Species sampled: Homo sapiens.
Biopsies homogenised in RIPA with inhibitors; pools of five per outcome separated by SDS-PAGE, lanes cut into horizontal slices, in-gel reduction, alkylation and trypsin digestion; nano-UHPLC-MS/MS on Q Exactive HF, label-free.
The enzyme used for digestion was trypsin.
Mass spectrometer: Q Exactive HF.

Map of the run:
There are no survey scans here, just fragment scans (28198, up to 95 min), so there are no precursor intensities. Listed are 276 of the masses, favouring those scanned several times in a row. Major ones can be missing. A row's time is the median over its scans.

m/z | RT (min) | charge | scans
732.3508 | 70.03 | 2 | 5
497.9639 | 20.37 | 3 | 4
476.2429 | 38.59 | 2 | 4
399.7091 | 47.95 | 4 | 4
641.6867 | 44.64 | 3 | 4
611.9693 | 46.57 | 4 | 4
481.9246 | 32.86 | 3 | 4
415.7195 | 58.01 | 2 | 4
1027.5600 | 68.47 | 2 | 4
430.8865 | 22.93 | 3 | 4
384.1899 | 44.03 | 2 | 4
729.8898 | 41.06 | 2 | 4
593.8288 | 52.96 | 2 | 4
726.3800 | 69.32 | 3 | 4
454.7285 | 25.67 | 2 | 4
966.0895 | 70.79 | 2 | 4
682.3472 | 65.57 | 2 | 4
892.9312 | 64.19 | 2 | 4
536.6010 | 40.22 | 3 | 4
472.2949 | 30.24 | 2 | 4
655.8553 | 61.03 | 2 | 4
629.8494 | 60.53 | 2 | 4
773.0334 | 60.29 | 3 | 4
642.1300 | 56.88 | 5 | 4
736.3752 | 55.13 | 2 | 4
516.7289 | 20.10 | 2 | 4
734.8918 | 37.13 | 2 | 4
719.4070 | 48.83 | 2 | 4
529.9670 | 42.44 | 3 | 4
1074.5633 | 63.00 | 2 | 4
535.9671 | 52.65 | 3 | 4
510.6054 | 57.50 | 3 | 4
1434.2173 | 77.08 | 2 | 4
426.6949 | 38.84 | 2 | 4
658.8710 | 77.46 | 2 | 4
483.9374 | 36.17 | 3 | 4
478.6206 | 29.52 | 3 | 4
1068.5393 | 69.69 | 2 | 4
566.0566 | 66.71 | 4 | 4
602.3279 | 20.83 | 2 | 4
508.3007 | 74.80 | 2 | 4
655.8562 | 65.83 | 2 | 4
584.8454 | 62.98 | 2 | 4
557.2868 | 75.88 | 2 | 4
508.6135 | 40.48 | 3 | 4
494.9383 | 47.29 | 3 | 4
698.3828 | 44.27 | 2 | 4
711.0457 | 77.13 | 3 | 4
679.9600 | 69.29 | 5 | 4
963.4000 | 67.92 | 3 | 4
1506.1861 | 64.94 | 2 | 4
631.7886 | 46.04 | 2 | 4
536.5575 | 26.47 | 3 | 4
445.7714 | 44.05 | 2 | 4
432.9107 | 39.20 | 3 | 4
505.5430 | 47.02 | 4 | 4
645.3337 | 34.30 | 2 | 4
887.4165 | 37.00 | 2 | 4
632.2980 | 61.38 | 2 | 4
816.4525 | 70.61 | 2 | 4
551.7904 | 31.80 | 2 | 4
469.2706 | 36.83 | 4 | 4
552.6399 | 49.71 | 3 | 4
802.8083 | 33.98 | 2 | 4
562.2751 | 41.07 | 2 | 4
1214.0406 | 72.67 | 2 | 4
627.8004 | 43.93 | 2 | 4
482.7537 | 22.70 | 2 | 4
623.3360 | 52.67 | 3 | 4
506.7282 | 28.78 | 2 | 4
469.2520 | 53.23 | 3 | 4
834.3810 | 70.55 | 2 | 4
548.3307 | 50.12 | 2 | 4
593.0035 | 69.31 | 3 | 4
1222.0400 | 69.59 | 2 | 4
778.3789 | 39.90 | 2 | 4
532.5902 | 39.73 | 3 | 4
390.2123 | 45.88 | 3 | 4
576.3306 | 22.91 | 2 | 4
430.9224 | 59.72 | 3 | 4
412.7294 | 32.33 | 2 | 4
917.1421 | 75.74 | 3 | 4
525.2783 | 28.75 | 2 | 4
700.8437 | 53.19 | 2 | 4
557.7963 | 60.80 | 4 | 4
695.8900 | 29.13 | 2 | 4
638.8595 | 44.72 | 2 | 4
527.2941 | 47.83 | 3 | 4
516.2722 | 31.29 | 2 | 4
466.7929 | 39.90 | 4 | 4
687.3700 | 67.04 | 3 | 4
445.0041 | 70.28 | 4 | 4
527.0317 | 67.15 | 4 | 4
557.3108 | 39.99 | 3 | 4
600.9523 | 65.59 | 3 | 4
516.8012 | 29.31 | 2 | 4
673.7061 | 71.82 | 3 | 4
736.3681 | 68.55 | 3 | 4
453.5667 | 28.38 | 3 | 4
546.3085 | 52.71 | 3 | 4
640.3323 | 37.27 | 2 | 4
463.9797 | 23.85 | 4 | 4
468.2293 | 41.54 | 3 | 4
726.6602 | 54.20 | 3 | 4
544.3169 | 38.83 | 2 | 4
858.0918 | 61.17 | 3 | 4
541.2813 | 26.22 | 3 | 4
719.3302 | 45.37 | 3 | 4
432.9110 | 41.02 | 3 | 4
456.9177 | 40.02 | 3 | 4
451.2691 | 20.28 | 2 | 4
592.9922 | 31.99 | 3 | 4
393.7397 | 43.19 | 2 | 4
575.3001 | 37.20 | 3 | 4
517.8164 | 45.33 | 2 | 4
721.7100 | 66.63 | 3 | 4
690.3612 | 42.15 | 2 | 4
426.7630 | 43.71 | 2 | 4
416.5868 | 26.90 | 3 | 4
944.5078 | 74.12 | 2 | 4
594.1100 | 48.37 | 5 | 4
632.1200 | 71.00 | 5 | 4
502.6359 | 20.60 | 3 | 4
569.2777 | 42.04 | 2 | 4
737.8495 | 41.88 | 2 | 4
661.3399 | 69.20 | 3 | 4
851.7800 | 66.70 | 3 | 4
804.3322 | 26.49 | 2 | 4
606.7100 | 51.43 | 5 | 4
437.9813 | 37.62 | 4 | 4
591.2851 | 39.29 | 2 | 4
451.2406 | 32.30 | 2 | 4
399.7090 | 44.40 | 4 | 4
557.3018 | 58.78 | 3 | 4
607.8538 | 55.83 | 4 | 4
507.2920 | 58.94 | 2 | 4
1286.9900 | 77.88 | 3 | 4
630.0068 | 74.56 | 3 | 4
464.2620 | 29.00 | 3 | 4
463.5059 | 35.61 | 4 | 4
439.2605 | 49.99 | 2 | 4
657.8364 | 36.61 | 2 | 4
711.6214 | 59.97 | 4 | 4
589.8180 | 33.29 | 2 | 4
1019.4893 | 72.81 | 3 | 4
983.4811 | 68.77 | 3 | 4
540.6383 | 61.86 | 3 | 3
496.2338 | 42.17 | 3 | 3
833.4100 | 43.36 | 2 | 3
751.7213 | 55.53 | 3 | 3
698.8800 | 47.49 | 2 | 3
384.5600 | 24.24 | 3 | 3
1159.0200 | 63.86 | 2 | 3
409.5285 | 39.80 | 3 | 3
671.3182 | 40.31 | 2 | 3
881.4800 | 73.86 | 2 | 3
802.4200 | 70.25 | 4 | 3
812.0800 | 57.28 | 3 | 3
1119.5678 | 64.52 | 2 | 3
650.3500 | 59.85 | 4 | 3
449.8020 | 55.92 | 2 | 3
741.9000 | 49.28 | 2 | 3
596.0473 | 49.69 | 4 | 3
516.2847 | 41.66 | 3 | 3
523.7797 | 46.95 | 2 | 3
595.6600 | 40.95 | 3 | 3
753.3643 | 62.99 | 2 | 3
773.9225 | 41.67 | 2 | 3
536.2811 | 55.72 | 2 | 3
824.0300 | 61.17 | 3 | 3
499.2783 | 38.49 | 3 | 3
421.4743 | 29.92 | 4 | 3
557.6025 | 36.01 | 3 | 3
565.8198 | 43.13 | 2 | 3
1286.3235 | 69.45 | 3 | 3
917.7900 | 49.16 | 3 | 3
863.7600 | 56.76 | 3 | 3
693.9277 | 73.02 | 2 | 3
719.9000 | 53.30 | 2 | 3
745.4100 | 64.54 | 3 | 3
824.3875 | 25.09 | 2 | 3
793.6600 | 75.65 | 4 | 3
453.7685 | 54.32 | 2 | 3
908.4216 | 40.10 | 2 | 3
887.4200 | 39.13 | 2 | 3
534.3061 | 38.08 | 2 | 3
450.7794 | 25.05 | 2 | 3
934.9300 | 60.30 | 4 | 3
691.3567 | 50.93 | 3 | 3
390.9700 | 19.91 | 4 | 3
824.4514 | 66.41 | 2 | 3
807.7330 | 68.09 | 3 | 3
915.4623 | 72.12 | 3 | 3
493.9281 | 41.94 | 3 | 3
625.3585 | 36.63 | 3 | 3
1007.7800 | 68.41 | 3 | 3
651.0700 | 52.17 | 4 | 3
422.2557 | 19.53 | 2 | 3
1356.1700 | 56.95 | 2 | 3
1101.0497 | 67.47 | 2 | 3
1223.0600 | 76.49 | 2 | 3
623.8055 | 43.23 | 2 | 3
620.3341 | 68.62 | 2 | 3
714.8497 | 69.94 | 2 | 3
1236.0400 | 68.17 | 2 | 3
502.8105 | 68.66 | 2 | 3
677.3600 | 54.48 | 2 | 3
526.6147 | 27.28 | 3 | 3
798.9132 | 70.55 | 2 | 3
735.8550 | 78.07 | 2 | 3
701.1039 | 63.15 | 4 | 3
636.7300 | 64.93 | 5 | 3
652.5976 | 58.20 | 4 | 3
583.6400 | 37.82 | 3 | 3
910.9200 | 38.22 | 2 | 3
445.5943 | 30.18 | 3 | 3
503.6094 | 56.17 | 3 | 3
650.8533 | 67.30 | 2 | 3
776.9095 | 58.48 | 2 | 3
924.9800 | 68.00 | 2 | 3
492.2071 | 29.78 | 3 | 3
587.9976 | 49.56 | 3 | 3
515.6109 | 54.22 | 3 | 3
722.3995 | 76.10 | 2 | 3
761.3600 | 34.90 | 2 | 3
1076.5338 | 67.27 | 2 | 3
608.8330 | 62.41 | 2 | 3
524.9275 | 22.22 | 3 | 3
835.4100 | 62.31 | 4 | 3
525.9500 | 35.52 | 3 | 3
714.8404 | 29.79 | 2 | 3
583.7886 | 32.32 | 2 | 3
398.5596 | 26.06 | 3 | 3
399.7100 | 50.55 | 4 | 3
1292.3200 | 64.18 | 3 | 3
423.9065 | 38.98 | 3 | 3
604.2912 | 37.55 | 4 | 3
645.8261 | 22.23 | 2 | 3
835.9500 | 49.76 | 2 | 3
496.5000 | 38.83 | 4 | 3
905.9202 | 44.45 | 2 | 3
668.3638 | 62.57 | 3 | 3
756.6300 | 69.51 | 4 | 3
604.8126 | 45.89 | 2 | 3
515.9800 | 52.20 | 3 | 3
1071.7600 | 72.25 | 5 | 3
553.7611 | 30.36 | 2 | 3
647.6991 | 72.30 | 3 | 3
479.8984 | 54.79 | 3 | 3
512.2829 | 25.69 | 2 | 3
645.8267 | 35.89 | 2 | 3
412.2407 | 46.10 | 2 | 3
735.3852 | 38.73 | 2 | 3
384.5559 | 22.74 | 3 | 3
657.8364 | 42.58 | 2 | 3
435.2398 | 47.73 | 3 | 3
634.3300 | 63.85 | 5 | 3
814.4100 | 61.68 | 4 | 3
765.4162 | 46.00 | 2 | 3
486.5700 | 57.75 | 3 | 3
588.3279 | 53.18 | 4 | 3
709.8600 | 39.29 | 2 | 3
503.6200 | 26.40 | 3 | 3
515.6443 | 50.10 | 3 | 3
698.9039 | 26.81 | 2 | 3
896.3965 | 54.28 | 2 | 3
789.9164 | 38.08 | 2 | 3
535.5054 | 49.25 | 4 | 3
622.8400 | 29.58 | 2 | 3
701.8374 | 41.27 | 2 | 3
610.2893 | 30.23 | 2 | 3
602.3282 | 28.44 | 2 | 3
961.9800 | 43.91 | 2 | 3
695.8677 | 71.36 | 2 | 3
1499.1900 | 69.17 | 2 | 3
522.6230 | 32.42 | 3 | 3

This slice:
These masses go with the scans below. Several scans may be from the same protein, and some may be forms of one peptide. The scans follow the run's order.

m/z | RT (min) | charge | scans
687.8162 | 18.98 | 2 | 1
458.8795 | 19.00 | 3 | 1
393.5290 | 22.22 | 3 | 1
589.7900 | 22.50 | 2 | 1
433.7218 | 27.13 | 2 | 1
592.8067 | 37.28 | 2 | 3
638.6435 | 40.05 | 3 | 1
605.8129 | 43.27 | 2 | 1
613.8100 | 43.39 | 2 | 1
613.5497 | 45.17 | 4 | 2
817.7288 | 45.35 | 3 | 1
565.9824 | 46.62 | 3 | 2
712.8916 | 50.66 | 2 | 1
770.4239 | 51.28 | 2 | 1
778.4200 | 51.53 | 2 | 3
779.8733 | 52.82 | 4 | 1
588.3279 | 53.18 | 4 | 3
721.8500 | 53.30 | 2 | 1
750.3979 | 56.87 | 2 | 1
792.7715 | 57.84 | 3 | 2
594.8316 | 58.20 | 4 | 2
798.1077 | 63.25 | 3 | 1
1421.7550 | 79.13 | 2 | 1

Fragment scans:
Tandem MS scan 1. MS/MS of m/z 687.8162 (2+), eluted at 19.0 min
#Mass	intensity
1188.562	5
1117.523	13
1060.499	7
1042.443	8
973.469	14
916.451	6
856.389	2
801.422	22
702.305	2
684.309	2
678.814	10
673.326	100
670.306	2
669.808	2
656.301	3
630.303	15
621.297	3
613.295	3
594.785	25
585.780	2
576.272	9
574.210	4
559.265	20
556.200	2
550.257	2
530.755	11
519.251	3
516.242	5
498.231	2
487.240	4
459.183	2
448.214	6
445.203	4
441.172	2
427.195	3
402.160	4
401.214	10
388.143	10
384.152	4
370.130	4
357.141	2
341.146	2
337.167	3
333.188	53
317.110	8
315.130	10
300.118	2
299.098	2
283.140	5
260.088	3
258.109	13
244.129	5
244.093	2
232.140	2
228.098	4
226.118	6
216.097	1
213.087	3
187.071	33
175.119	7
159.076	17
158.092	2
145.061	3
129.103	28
Possible sequences:
  DAAGSGDKPGADTGR: high
From: Large ribosomal subunit protein mL53 (MRPL53, Q96EL3)
Fragment matches: 145.06 internal-GS; 158.09 y1-NH3; 159.08 a2; 175.12 y1; 187.07 b2; 216.10 internal-AGS; 226.12 internal-PGA; 232.14 y2; 244.09 internal-GAD; 244.13 internal-DK; 258.11 b3; 260.09 internal-SGD; 315.13 b4; 317.11 internal-GSGD; 333.19 y3; 337.17 y7++; 341.15 internal-PGAD; 384.15 b5-H2O; 401.21 y8++; 402.16 b5; 441.17 b6-H2O; 448.21 y4; 459.18 b6; 487.24 y10++; 519.25 y5; 530.76 y11++; 550.26 y12-H2O++; 556.20 b7-H2O; 559.27 y12++; 574.21 b7; 576.27 y6; 585.78 y13-H2O++; 594.79 y13++; 621.30 y14-H2O++; 630.30 y14++; 656.30 y7-NH3; 673.33 y7; 678.81 p-H2O++; 702.31 b8; 801.42 y8; 916.45 y9; 973.47 y10; 1042.44 b12; 1060.50 y11; 1117.52 y12; 1188.56 y13

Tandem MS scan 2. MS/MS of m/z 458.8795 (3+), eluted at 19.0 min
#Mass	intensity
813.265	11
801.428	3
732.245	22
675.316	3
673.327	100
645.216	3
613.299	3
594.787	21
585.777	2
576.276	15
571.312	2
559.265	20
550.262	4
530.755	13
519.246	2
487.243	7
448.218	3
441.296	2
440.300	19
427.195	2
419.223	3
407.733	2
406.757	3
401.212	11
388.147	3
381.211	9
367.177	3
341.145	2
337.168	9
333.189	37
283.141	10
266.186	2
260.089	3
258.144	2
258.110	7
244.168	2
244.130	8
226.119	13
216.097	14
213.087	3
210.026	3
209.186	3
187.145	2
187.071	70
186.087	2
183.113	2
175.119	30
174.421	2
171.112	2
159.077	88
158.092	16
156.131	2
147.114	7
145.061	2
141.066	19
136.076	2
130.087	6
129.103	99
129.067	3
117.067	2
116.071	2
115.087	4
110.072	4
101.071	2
The same neutral mass as scan 1, at another charge and at about the same time. Shared peaks include scan 1's y7, y7++, y8, y8++, y10++, y11++, y12++ and y13++.
Possible sequences:
  DAAGSGDKPGADTGR: high
From: Large ribosomal subunit protein mL53 (MRPL53, Q96EL3)
Fragment matches: 101.07 internal-AG-CO; 117.07 internal-GS-CO; 129.07 internal-AG; 145.06 internal-GS; 158.09 y1-NH3; 159.08 a2; 175.12 y1; 187.07 b2; 216.10 y4-NH3++; 226.12 internal-PGA; 244.13 internal-DK; 258.11 b3; 260.09 internal-SGD; 333.19 y3; 337.17 y7++; 341.15 internal-PGAD; 401.21 y8++; 448.22 y4; 487.24 y10++; 519.25 y5; 530.76 y11++; 550.26 y12-H2O++; 559.27 y12++; 576.28 y6; 585.78 y13-H2O++; 594.79 y13++; 673.33 y7; 801.43 y8

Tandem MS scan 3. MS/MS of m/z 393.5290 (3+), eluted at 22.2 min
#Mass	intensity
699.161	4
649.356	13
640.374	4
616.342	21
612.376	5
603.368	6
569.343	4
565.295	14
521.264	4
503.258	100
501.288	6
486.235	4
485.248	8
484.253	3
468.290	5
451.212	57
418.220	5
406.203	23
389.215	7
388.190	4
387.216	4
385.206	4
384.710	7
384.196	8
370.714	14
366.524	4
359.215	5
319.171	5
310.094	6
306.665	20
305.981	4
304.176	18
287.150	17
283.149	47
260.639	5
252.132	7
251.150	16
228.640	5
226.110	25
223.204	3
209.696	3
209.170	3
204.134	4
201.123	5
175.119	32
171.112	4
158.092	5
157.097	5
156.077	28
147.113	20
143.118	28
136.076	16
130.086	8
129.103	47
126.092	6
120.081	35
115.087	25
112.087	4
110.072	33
Possible sequences:
  FRM(+15.99)PQPSSGR: high
From: NADH dehydrogenase [ubiquinone] flavoprotein 3, mitochondrial (NDUFV3, P56181)
Fragment matches: 112.09 imm. R-NH3; 120.08 imm. F; 158.09 y1-NH3; 175.12 y1; 226.11 b3++; 252.13 y5++; 287.15 b2-NH3; 304.18 b2; 319.17 y3; 387.22 b3-CH4SO; 388.19 y4-H2O; 406.20 y4; 451.21 b3; 485.25 y5-H2O; 486.24 y5-NH3; 503.26 y5

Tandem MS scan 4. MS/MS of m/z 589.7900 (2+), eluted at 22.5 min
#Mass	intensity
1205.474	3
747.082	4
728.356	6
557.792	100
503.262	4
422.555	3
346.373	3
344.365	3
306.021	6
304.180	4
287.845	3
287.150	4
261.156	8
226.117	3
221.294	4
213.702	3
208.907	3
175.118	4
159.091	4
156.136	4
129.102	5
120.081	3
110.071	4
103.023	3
The same neutral mass as scan 3, at another charge and at about the same time. Shared peaks include scan 3's b2, y1 and y5.
Possible sequences:
  FRM(+15.99)PQPSSGR: fairly high
From: NADH dehydrogenase [ubiquinone] flavoprotein 3, mitochondrial (NDUFV3, P56181)
Fragment matches: 120.08 imm. F; 175.12 y1; 287.15 b2-NH3; 304.18 b2; 503.26 y5; 557.79 p-CH4SO++; 728.36 y7

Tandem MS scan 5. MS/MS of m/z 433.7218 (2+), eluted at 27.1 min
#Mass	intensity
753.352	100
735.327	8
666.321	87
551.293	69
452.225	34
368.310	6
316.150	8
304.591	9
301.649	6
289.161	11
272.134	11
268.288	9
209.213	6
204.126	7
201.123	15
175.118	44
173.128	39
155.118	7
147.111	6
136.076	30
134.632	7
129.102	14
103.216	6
Possible sequences:
  LSDVYNR: high
From: Phenazine biosynthesis-like domain-containing protein (PBLD, P30039)
Fragment matches: 136.08 imm. Y; 173.13 a2; 175.12 y1; 201.12 b2; 272.13 y2-NH3; 289.16 y2; 316.15 b3; 452.23 y3; 551.29 y4; 666.32 y5; 753.35 y6

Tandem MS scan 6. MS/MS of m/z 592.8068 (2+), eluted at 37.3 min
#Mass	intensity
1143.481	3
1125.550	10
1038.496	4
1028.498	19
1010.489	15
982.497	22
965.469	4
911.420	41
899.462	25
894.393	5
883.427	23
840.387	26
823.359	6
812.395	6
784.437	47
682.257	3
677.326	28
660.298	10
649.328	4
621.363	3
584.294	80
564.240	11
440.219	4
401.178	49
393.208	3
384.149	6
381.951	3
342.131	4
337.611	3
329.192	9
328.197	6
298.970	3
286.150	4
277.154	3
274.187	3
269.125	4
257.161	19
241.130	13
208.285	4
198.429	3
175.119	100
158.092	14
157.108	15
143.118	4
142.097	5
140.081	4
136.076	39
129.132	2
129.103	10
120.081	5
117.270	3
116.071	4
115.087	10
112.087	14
Possible sequences:
  REDYLYAVR: high
From: NADH dehydrogenase [ubiquinone] 1 subunit C2 (NDUFC2, O95298) (or a close relative)
Fragment matches: 112.09 imm. R-NH3; 136.08 imm. Y; 157.11 y1-H2O; 158.09 y1-NH3; 175.12 y1; 257.16 y2-NH3; 269.13 b2-NH3; 274.19 y2; 277.15 internal-YL; 286.15 b2; 328.20 y3-NH3; 384.15 b3-NH3; 401.18 b3; 440.22 internal-YLY; 564.24 b4; 584.29 p-NH3++; 621.36 y5; 649.33 a5; 660.30 b5-NH3; 677.33 b5; 784.44 y6; 812.40 a6; 823.36 b6-NH3; 840.39 b6; 883.43 a7; 894.39 b7-NH3; 899.46 y7; 911.42 b7; 982.50 a8; 1010.49 b8; 1028.50 y8

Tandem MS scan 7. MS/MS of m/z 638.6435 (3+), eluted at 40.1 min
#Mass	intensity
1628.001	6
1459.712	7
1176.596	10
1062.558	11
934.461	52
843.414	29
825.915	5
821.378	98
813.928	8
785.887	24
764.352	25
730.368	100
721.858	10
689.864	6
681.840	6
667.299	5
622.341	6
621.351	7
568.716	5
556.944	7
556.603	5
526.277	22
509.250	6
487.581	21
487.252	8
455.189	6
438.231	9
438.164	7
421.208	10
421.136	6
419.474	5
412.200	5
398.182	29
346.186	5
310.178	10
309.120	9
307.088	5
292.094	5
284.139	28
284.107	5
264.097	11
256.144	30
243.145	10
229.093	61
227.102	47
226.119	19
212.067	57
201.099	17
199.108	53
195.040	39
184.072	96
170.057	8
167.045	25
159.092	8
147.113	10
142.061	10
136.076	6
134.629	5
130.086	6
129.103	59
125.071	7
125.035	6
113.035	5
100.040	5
Possible sequences:
  NNPEPWNKLGPNDQYK: high
From: Cytochrome c oxidase subunit NDUFA4 (NDUFA4, O00483)
Fragment matches: 129.10 y1-H2O; 130.09 y1-NH3; 136.08 imm. Y; 147.11 y1; 159.09 imm. W; 199.11 internal-PE-CO; 201.10 a2; 212.07 b2-NH3; 227.10 internal-PE; 229.09 b2; 243.15 internal-NK; 256.14 internal-PW-CO; 284.14 internal-PW; 309.12 b3-NH3; 310.18 y2; 398.18 internal-PWN; 421.21 y3-NH3; 438.16 b4-NH3; 438.23 y3; 455.19 b4; 526.28 internal-PWNK; 667.30 y5; 681.84 y11++; 721.86 y12-NH3++; 730.37 y12++; 764.35 y6; 785.89 y13-H2O++; 821.38 y7; 843.41 y14++; 934.46 y8; 1062.56 y9; 1176.60 y10; 1459.71 y12

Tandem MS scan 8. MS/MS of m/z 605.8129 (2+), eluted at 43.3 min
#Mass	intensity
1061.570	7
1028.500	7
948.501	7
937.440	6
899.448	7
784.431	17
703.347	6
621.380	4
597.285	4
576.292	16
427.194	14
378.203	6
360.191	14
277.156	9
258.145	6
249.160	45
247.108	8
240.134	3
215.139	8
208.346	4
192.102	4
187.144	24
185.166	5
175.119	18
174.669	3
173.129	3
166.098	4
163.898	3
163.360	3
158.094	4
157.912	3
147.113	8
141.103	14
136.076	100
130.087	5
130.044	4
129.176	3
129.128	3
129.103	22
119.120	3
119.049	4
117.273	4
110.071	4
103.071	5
Compared with scan 6, the neutral mass is about 26.01 Da heavier. Shared peaks include that scan's y1, y6, y7 and y8. Shifted by that mass: scan 6's b3 to 427.19, b5 to 703.35, b7 to 937.44.
Possible sequences:
  (+26.02)-REDYLYAVR: fairly high
From: NADH dehydrogenase [ubiquinone] 1 subunit C2 (NDUFC2, O95298) (or a close relative)
Fragment matches: 136.08 imm. Y; 158.09 y1-NH3; 175.12 y1; 249.16 internal-YL-CO; 277.16 internal-YL; 427.19 b3; 621.38 y5; 703.35 b5; 784.43 y6; 899.45 y7; 937.44 b7; 1028.50 y8

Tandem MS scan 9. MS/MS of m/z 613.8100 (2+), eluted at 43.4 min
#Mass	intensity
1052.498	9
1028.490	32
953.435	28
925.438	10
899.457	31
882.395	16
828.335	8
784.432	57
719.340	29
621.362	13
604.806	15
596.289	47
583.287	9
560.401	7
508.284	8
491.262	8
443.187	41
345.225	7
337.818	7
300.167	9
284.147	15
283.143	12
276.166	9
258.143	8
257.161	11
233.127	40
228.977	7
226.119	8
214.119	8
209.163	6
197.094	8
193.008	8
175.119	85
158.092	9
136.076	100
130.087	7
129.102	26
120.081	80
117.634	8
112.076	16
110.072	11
Relative to scan 6, the neutral mass is about 42.01 Da heavier. The peaks in common include that scan's y1, y5, y6, y7 and y8. Moved by the same mass: scan 6's b3 to 443.19, b5 to 719.34, b6 to 882.40, b7 to 953.44, b8 to 1052.50.
Possible sequences:
  (+42.01)-REDYLYAVR: fairly high
From: NADH dehydrogenase [ubiquinone] 1 subunit C2 (NDUFC2, O95298) (or a close relative)
Fragment matches: 136.08 imm. Y; 158.09 y1-NH3; 175.12 y1; 257.16 y2-NH3; 300.17 a2; 345.23 y3; 443.19 b3; 491.26 y4-NH3; 508.28 y4; 604.81 p-H2O++; 621.36 y5; 719.34 b5; 784.43 y6; 882.40 b6; 899.46 y7; 925.44 a7; 953.44 b7; 1028.49 y8; 1052.50 b8

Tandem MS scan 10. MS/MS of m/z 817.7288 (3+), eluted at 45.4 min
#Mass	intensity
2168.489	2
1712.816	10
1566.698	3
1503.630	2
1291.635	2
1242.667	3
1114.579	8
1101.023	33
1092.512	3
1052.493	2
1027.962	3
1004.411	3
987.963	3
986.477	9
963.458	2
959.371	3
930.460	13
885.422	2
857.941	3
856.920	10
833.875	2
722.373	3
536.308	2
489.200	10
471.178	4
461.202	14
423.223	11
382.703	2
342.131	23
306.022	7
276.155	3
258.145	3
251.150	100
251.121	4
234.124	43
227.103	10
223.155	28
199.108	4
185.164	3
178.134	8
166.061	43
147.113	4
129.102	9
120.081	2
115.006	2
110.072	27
Possible sequences:
  LHPEDFPEEDKKTYGEIFEK: high
From: NADH dehydrogenase [ubiquinone] 1 subunit C2 (NDUFC2, O95298)
Fragment matches: 110.07 imm. H; 120.08 imm. F; 129.10 y1-H2O; 147.11 y1; 199.11 internal-PE-CO; 223.16 a2; 227.10 internal-PE; 251.15 b2; 258.15 y2-H2O; 276.16 y2; 342.13 internal-PED; 423.22 y3; 489.20 internal-PEDF; 536.31 y4; 722.37 y6; 856.92 y14++; 885.42 y7; 930.46 y15++; 986.48 y8; 987.96 y16++; 1052.49 y17++; 1092.51 y18-NH3++; 1101.02 y18++; 1114.58 y9; 1242.67 y10; 1712.82 y14

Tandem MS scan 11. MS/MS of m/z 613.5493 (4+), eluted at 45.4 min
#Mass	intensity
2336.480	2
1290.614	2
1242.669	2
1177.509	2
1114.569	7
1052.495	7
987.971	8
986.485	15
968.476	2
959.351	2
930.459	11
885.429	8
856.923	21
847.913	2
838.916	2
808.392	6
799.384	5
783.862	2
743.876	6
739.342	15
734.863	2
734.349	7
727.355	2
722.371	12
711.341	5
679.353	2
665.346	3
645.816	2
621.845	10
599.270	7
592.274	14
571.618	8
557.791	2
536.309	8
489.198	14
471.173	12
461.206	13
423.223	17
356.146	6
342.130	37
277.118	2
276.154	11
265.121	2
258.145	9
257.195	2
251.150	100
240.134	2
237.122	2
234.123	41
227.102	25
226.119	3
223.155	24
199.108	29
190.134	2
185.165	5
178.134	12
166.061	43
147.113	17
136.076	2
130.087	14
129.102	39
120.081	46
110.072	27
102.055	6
The same neutral mass as scan 10, in a different charge state and at about the same time. Recurring here: scan 10's y7, y8, y9, y10, y14++, y15++, y16++ and y17++.
Possible sequences:
  LHPEDFPEEDKKTYGEIFEK: high
From: NADH dehydrogenase [ubiquinone] 1 subunit C2 (NDUFC2, O95298)
Fragment matches: 102.06 imm. E; 110.07 imm. H; 120.08 imm. F; 129.10 y1-H2O; 130.09 y1-NH3; 136.08 imm. Y; 147.11 y1; 199.11 internal-PE-CO; 223.16 a2; 227.10 internal-PE; 251.15 b2; 257.20 internal-KK; 258.15 y2-H2O; 276.15 y2; 277.12 internal-FE; 342.13 internal-PED; 356.15 internal-PEE; 423.22 y3; 471.17 internal-PEED; 489.20 internal-PEDF; 536.31 y4; 557.79 y9++; 571.62 y14+++; 592.27 b5; 599.27 internal-PEEDK; 621.85 y10++; 665.35 y5; 679.35 y11++; 711.34 a6; 722.37 y6; 734.35 y18+++; 734.86 y12-H2O++; 739.34 b6; 743.88 y12++; 783.86 b13++; 799.38 y13-H2O++; 808.39 y13++; 847.91 y14-H2O++; 856.92 y14++; 885.43 y7; 930.46 y15++; 968.48 y8-H2O; 986.49 y8; 987.97 y16++; 1052.50 y17++; 1114.57 y9; 1242.67 y10

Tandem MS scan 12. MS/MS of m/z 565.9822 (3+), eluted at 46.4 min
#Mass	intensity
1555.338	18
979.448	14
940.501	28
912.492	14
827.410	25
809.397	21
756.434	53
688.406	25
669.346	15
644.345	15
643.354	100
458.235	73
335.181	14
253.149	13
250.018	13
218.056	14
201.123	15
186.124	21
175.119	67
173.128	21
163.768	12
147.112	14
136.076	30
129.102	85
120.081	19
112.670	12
Possible sequences:
  (+26.02)-RLC(+57.02)AAAASILGKPADR: very low
From: D-dopachrome decarboxylase (DDT, P30046) (or a close relative), if the peptide is right
Fragment matches: 173.13 internal-SI-CO; 175.12 y1; 186.12 internal-GK; 201.12 internal-SI; 335.18 b6++; 458.24 y4; 643.35 y6; 669.35 b6; 756.43 y7; 809.40 b8-H2O; 827.41 b8; 940.50 b9

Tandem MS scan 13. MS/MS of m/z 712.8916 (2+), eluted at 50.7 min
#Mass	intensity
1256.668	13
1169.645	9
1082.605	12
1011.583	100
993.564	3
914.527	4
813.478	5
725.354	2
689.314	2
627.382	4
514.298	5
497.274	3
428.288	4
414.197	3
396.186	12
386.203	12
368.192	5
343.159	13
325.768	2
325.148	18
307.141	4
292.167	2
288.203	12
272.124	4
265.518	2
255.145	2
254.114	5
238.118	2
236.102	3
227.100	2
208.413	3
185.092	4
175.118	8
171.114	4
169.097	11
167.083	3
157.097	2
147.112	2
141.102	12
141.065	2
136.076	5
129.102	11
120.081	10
Possible sequences:
  APSSAPTVSLPELR: high
From: Isoform 4 of Thiosulfate:glutathione sulfurtransferase (TSTD1, Q8NFU3-4)
Fragment matches: 141.10 a2; 157.10 internal-PS-CO; 167.08 internal-PS-H2O; 169.10 b2; 175.12 y1; 185.09 internal-PS; 227.10 internal-PE; 238.12 b3-H2O; 254.11 internal-PSS-H2O; 272.12 internal-PSS; 288.20 y2; 325.15 b4-H2O; 343.16 b4; 386.20 a5; 396.19 b5-H2O; 414.20 b5; 497.27 y4-NH3; 514.30 y4; 627.38 y5; 813.48 y7; 914.53 y8; 993.56 y9-H2O; 1011.58 y9; 1082.61 y10; 1169.65 y11; 1256.67 y12

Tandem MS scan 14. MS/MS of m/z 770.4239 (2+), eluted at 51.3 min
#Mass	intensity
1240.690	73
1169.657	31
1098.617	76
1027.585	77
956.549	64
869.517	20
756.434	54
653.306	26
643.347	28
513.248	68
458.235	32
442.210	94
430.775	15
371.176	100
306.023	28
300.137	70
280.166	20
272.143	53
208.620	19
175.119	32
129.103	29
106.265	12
Possible sequences:
  (+26.02)-LC(+57.02)AAAASILGKPADR: fairly high
From: D-dopachrome decarboxylase (DDT, P30046) (or a close relative)
Fragment matches: 175.12 y1; 272.14 a2; 300.14 b2; 371.18 b3; 442.21 b4; 458.24 y4; 513.25 b5; 643.35 y6; 653.31 b7-H2O; 756.43 y7; 869.52 y8; 956.55 y9; 1027.59 y10; 1098.62 y11; 1169.66 y12; 1240.69 y13

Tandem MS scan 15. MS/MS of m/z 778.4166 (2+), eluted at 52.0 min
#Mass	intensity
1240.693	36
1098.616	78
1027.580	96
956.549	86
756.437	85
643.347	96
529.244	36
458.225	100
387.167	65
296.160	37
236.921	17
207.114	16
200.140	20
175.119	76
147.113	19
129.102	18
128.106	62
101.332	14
Relative to scan 14, the neutral mass is about 15.99 Da heavier. Recurring here: scan 14's y1, y6, y7, y9, y10 and y13. Moved by the same mass: that scan's b3 to 387.17, b5 to 529.24.
Possible sequences:
  (+42.01)-LC(+57.02)AAAASILGKPADR: fairly high
From: D-dopachrome decarboxylase (DDT, P30046) (or a close relative)
Fragment matches: 128.11 a1; 175.12 y1; 387.17 b3; 529.24 b5; 643.35 y6; 756.44 y7; 956.55 y9; 1027.58 y10; 1098.62 b11; 1240.69 y13

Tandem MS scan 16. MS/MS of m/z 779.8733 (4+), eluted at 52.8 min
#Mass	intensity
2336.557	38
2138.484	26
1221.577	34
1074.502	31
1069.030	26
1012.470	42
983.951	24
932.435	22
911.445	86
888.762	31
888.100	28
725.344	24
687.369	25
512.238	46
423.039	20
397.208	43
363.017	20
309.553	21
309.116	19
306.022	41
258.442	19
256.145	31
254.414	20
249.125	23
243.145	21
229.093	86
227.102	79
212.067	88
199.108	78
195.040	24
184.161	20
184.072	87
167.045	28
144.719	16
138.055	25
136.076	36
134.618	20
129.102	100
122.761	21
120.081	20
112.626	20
Possible sequences:
  NNPEPWNKLGPNDQYKFYSVNVDYSK: fairly high
From: Cytochrome c oxidase subunit NDUFA4 (NDUFA4, O00483)
Fragment matches: 120.08 imm. F; 129.10 y1-H2O; 136.08 imm. Y; 199.11 y3++; 212.07 b2-NH3; 227.10 internal-PE; 229.09 b2; 243.15 internal-NK; 309.12 b3-NH3; 397.21 y3; 512.24 y4; 725.34 y6; 888.10 y22+++; 911.45 y8; 983.95 y16++; 1012.47 y17++; 1074.50 y9; 1221.58 y10

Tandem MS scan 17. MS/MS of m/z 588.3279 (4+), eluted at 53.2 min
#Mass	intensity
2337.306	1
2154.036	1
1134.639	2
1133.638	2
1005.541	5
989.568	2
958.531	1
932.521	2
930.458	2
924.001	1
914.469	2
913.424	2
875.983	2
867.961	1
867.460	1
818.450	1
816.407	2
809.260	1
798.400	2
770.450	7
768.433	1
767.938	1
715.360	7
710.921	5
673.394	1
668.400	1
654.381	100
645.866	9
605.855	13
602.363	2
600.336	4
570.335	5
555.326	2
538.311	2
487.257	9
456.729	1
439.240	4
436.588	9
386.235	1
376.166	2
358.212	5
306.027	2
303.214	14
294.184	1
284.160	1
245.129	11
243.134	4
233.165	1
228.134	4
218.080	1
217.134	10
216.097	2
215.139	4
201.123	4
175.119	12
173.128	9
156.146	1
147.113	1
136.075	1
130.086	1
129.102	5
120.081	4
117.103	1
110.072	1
Possible sequences:
  PFLELDTNLPANRVPAGLEKR: high
From: D-dopachrome decarboxylase (DDT, P30046) (or a close relative)
Fragment matches: 120.08 imm. F; 175.12 y1; 215.14 internal-LE-CO; 216.10 internal-TN; 217.13 a2; 228.13 internal-NL; 243.13 internal-LE; 245.13 b2; 303.21 y2; 358.21 b3; 436.59 y12+++; 439.24 internal-PANR; 487.26 b4; 538.31 internal-PANRV; 570.34 y10++; 600.34 b5; 602.36 y5; 605.86 y11++; 645.87 y12-NH3++; 654.38 y12++; 673.39 y6; 710.92 y13++; 715.36 b6; 767.94 y14++; 768.43 y14++ 13C; 770.45 y7; 798.40 b7-H2O; 816.41 b7; 867.46 y16-NH3++; 867.96 y16-NH3++ 13C; 875.98 y16++; 913.42 b8-NH3; 924.00 y17-NH3++; 930.46 b8; 932.52 y17++

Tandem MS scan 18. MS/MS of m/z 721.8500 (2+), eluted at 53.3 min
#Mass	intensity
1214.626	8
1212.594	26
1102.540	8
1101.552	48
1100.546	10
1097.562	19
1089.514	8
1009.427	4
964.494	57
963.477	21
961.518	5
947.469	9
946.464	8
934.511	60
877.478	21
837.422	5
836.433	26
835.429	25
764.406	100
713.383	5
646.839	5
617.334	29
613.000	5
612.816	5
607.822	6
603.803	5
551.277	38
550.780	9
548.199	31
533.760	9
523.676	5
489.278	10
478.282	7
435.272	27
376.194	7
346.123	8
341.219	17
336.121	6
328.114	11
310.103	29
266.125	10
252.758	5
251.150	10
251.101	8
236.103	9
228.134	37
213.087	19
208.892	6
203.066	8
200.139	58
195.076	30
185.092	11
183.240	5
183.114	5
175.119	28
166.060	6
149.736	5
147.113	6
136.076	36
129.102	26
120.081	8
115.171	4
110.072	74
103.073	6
Possible sequences: unidentified

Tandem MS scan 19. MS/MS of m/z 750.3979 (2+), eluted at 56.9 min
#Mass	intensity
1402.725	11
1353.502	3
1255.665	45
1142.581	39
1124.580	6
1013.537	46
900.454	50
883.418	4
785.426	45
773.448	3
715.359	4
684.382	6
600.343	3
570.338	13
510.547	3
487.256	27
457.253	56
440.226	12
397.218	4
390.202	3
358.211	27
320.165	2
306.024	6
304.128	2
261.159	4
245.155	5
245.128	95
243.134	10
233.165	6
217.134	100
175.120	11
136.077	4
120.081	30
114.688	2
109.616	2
Against scan 17, this peptide measures about 850.50 Da lighter. The peaks in common include that scan's b2, b3, b4, b5, b6 and y1.
Possible sequences:
  PFLELDTNLPANR: high
From: D-dopachrome decarboxylase (DDT, P30046) (or a close relative)
Fragment matches: 120.08 imm. F; 175.12 y1; 217.13 a2; 233.17 internal-FL-CO; 243.13 internal-LE; 245.13 b2; 261.16 internal-FL; 358.21 b3; 390.20 internal-FLE; 440.23 y4-NH3; 457.25 y4; 487.26 b4; 570.34 y5; 600.34 b5; 684.38 y6; 715.36 b6; 785.43 y7; 883.42 y8-NH3; 900.45 y8; 1013.54 y9; 1124.58 y10-H2O; 1142.58 y10; 1255.67 y11; 1402.73 y12

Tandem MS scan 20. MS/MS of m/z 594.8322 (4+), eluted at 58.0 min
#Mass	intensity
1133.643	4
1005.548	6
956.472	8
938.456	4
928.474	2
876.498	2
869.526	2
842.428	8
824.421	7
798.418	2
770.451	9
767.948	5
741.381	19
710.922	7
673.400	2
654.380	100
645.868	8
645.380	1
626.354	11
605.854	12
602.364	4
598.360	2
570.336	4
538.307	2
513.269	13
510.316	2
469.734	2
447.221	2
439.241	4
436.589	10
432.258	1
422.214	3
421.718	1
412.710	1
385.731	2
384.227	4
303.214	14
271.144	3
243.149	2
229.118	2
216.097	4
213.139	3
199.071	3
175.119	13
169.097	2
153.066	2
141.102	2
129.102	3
Against scan 17, the neutral mass is about 26.02 Da heavier. Shared peaks include that scan's y6, y7, y10++, y11++, y12++, y12+++, y13++ and y14++. Moved by the same mass: that scan's b2 to 271.14, b3 to 384.23, b4 to 513.27, b5 to 626.35, b6 to 741.38.
Possible sequences:
  (+26.02)-PFLELDTNLPANRVPAGLEKR: fairly high
From: D-dopachrome decarboxylase (DDT, P30046) (or a close relative)
Fragment matches: 141.10 internal-PA-CO; 169.10 internal-PA; 175.12 y1; 216.10 internal-TN; 229.12 internal-LD; 243.15 a2; 271.14 b2; 303.21 y2; 384.23 b3; 385.73 y7++; 432.26 y3; 436.59 y12+++; 439.24 internal-PANR; 513.27 b4; 538.31 internal-PANRV; 570.34 y10++; 598.36 a5; 602.36 y5; 605.85 y11++; 626.35 b5; 645.38 y12-H2O++; 645.87 y12-NH3++; 654.38 y12++; 673.40 y6; 710.92 y13++; 741.38 b6; 767.95 y14++; 770.45 y7; 824.42 b7-H2O; 842.43 b7; 869.53 y8; 928.47 a8; 938.46 b8-H2O; 956.47 b8

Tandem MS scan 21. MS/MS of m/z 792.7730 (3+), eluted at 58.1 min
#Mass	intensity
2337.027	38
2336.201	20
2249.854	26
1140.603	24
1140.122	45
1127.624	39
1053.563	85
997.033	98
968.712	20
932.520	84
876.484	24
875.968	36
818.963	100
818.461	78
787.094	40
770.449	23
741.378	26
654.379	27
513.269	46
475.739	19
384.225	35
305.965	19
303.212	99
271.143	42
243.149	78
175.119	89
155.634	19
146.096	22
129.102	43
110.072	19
Possible sequences:
  (+26.02)-PFLELDTNLPANRVPAGLEKR: very low
From: D-dopachrome decarboxylase (DDT, P30046) (or a close relative), if the peptide is right
Fragment matches: 175.12 y1; 243.15 a2; 271.14 b2; 303.21 y2; 384.23 b3; 513.27 b4; 654.38 y12++; 741.38 b6; 770.45 y7; 787.09 p-NH3+++; 818.46 y15++; 818.96 y15++ 13C; 875.97 y16++; 932.52 y17++; 997.03 y18++

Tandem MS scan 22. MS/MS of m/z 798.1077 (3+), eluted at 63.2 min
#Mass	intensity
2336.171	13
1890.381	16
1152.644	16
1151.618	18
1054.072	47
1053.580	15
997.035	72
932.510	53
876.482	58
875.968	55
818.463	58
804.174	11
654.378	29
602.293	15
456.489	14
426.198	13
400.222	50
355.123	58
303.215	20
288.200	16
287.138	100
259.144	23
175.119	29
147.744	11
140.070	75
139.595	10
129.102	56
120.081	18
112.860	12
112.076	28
Against scan 17, this peptide measures about 42.02 Da heavier. The peaks in common include scan 17's y1, y2, y12++, y16++ and y17++. Moved by the same mass: scan 17's b3 to 400.22.
Possible sequences:
  (+42.01)-PFLELDTNLPANRVPAGLEKR: fairly high
From: D-dopachrome decarboxylase (DDT, P30046) (or a close relative)
Fragment matches: 112.08 a1; 120.08 imm. F; 140.07 b1; 175.12 y1; 259.14 a2; 287.14 b2; 303.22 y2; 400.22 b3; 654.38 y12++; 818.46 y15++; 875.97 y16++; 932.51 y17++; 997.04 y18++; 1053.58 y19++

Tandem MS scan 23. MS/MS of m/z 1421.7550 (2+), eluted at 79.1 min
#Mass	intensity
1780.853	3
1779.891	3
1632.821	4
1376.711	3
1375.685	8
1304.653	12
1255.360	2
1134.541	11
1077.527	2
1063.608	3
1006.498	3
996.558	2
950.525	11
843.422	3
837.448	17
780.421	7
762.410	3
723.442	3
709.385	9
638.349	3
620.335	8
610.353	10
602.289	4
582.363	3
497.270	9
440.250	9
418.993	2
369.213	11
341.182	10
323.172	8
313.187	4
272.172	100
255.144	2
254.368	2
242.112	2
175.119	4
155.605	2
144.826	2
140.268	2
Possible sequences:
  (+26.02)-AGSVPSLAAGLLFGSLAGLGAYQLSQDPR: fairly high
From: Transmembrane protein 14C (TMEM14C, Q9P0S9)
Fragment matches: 175.12 y1; 242.11 b3; 255.14 y2-NH3; 272.17 y2; 313.19 a4; 323.17 b4-H2O; 341.18 b4; 369.21 internal-PSLA; 440.25 internal-PSLAA; 497.27 internal-PSLAAG; 602.29 y5; 610.35 a7; 620.34 b7-H2O; 638.35 b7; 709.39 b8; 762.41 b9-H2O; 780.42 b9; 837.45 b10; 843.42 y7; 950.53 b11; 1006.50 y8; 1063.61 b12; 1077.53 y9; 1134.54 y10; 1304.65 y12; 1375.69 y13; 1632.82 y16; 1779.89 y17

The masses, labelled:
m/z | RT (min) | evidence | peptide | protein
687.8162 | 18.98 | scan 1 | DAAGSGDKPGADTGR | MRPL53
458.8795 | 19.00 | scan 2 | DAAGSGDKPGADTGR | MRPL53
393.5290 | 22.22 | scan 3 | FRM(+15.99)PQPSSGR | NDUFV3
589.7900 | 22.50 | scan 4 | FRM(+15.99)PQPSSGR | NDUFV3
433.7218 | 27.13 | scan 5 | LSDVYNR | PBLD
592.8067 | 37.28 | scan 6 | REDYLYAVR | NDUFC2 (or a close relative)
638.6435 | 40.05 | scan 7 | NNPEPWNKLGPNDQYK | NDUFA4
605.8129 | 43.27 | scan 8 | (+26.02)-REDYLYAVR | NDUFC2 (or a close relative)
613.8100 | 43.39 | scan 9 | (+42.01)-REDYLYAVR | NDUFC2 (or a close relative)
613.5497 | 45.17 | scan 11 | LHPEDFPEEDKKTYGEIFEK | NDUFC2
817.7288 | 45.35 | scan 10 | LHPEDFPEEDKKTYGEIFEK | NDUFC2
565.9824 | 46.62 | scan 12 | (+26.02)-RLC(+57.02)AAAASILGKPADR (only a guess) | DDT (or a close relative), if the peptide is right
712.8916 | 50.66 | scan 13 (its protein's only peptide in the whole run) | APSSAPTVSLPELR | TSTD1 (rests on one peptide)
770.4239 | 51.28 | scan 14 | (+26.02)-LC(+57.02)AAAASILGKPADR | DDT (or a close relative)
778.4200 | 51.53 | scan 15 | (+42.01)-LC(+57.02)AAAASILGKPADR | DDT (or a close relative)
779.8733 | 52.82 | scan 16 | NNPEPWNKLGPNDQYKFYSVNVDYSK | NDUFA4
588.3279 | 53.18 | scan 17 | PFLELDTNLPANRVPAGLEKR | DDT (or a close relative)
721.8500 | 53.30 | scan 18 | no label | -
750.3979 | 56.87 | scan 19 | PFLELDTNLPANR | DDT (or a close relative)
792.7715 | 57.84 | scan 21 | (+26.02)-PFLELDTNLPANRVPAGLEKR (only a guess) | DDT (or a close relative), if the peptide is right
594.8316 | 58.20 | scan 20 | (+26.02)-PFLELDTNLPANRVPAGLEKR | DDT (or a close relative)
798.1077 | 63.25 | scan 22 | (+42.01)-PFLELDTNLPANRVPAGLEKR | DDT (or a close relative)
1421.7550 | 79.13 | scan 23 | (+26.02)-AGSVPSLAAGLLFGSLAGLGAYQLSQDPR | TMEM14C

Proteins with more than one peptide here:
- Scans 6, 8, 9, 10 and 11: 2 peptides of NADH dehydrogenase [ubiquinone] 1 subunit C2 (NDUFC2, O95298). These scans cover residues 77-85 and 95-114 of its 119 residues. 1 of the peptides could also come from a close relative.
- Scans 7 and 16: 2 peptides of Cytochrome c oxidase subunit NDUFA4 (NDUFA4, O00483). These scans cover residues 48-73 of its 81 residues.
- Scans 14, 15, 17, 19, 20 and 22: 3 peptides of D-dopachrome decarboxylase (DDT, P30046). These scans cover residues 2-37 of its 118 residues. Each could also come from a close relative. Scans 12 and 21 may belong here too.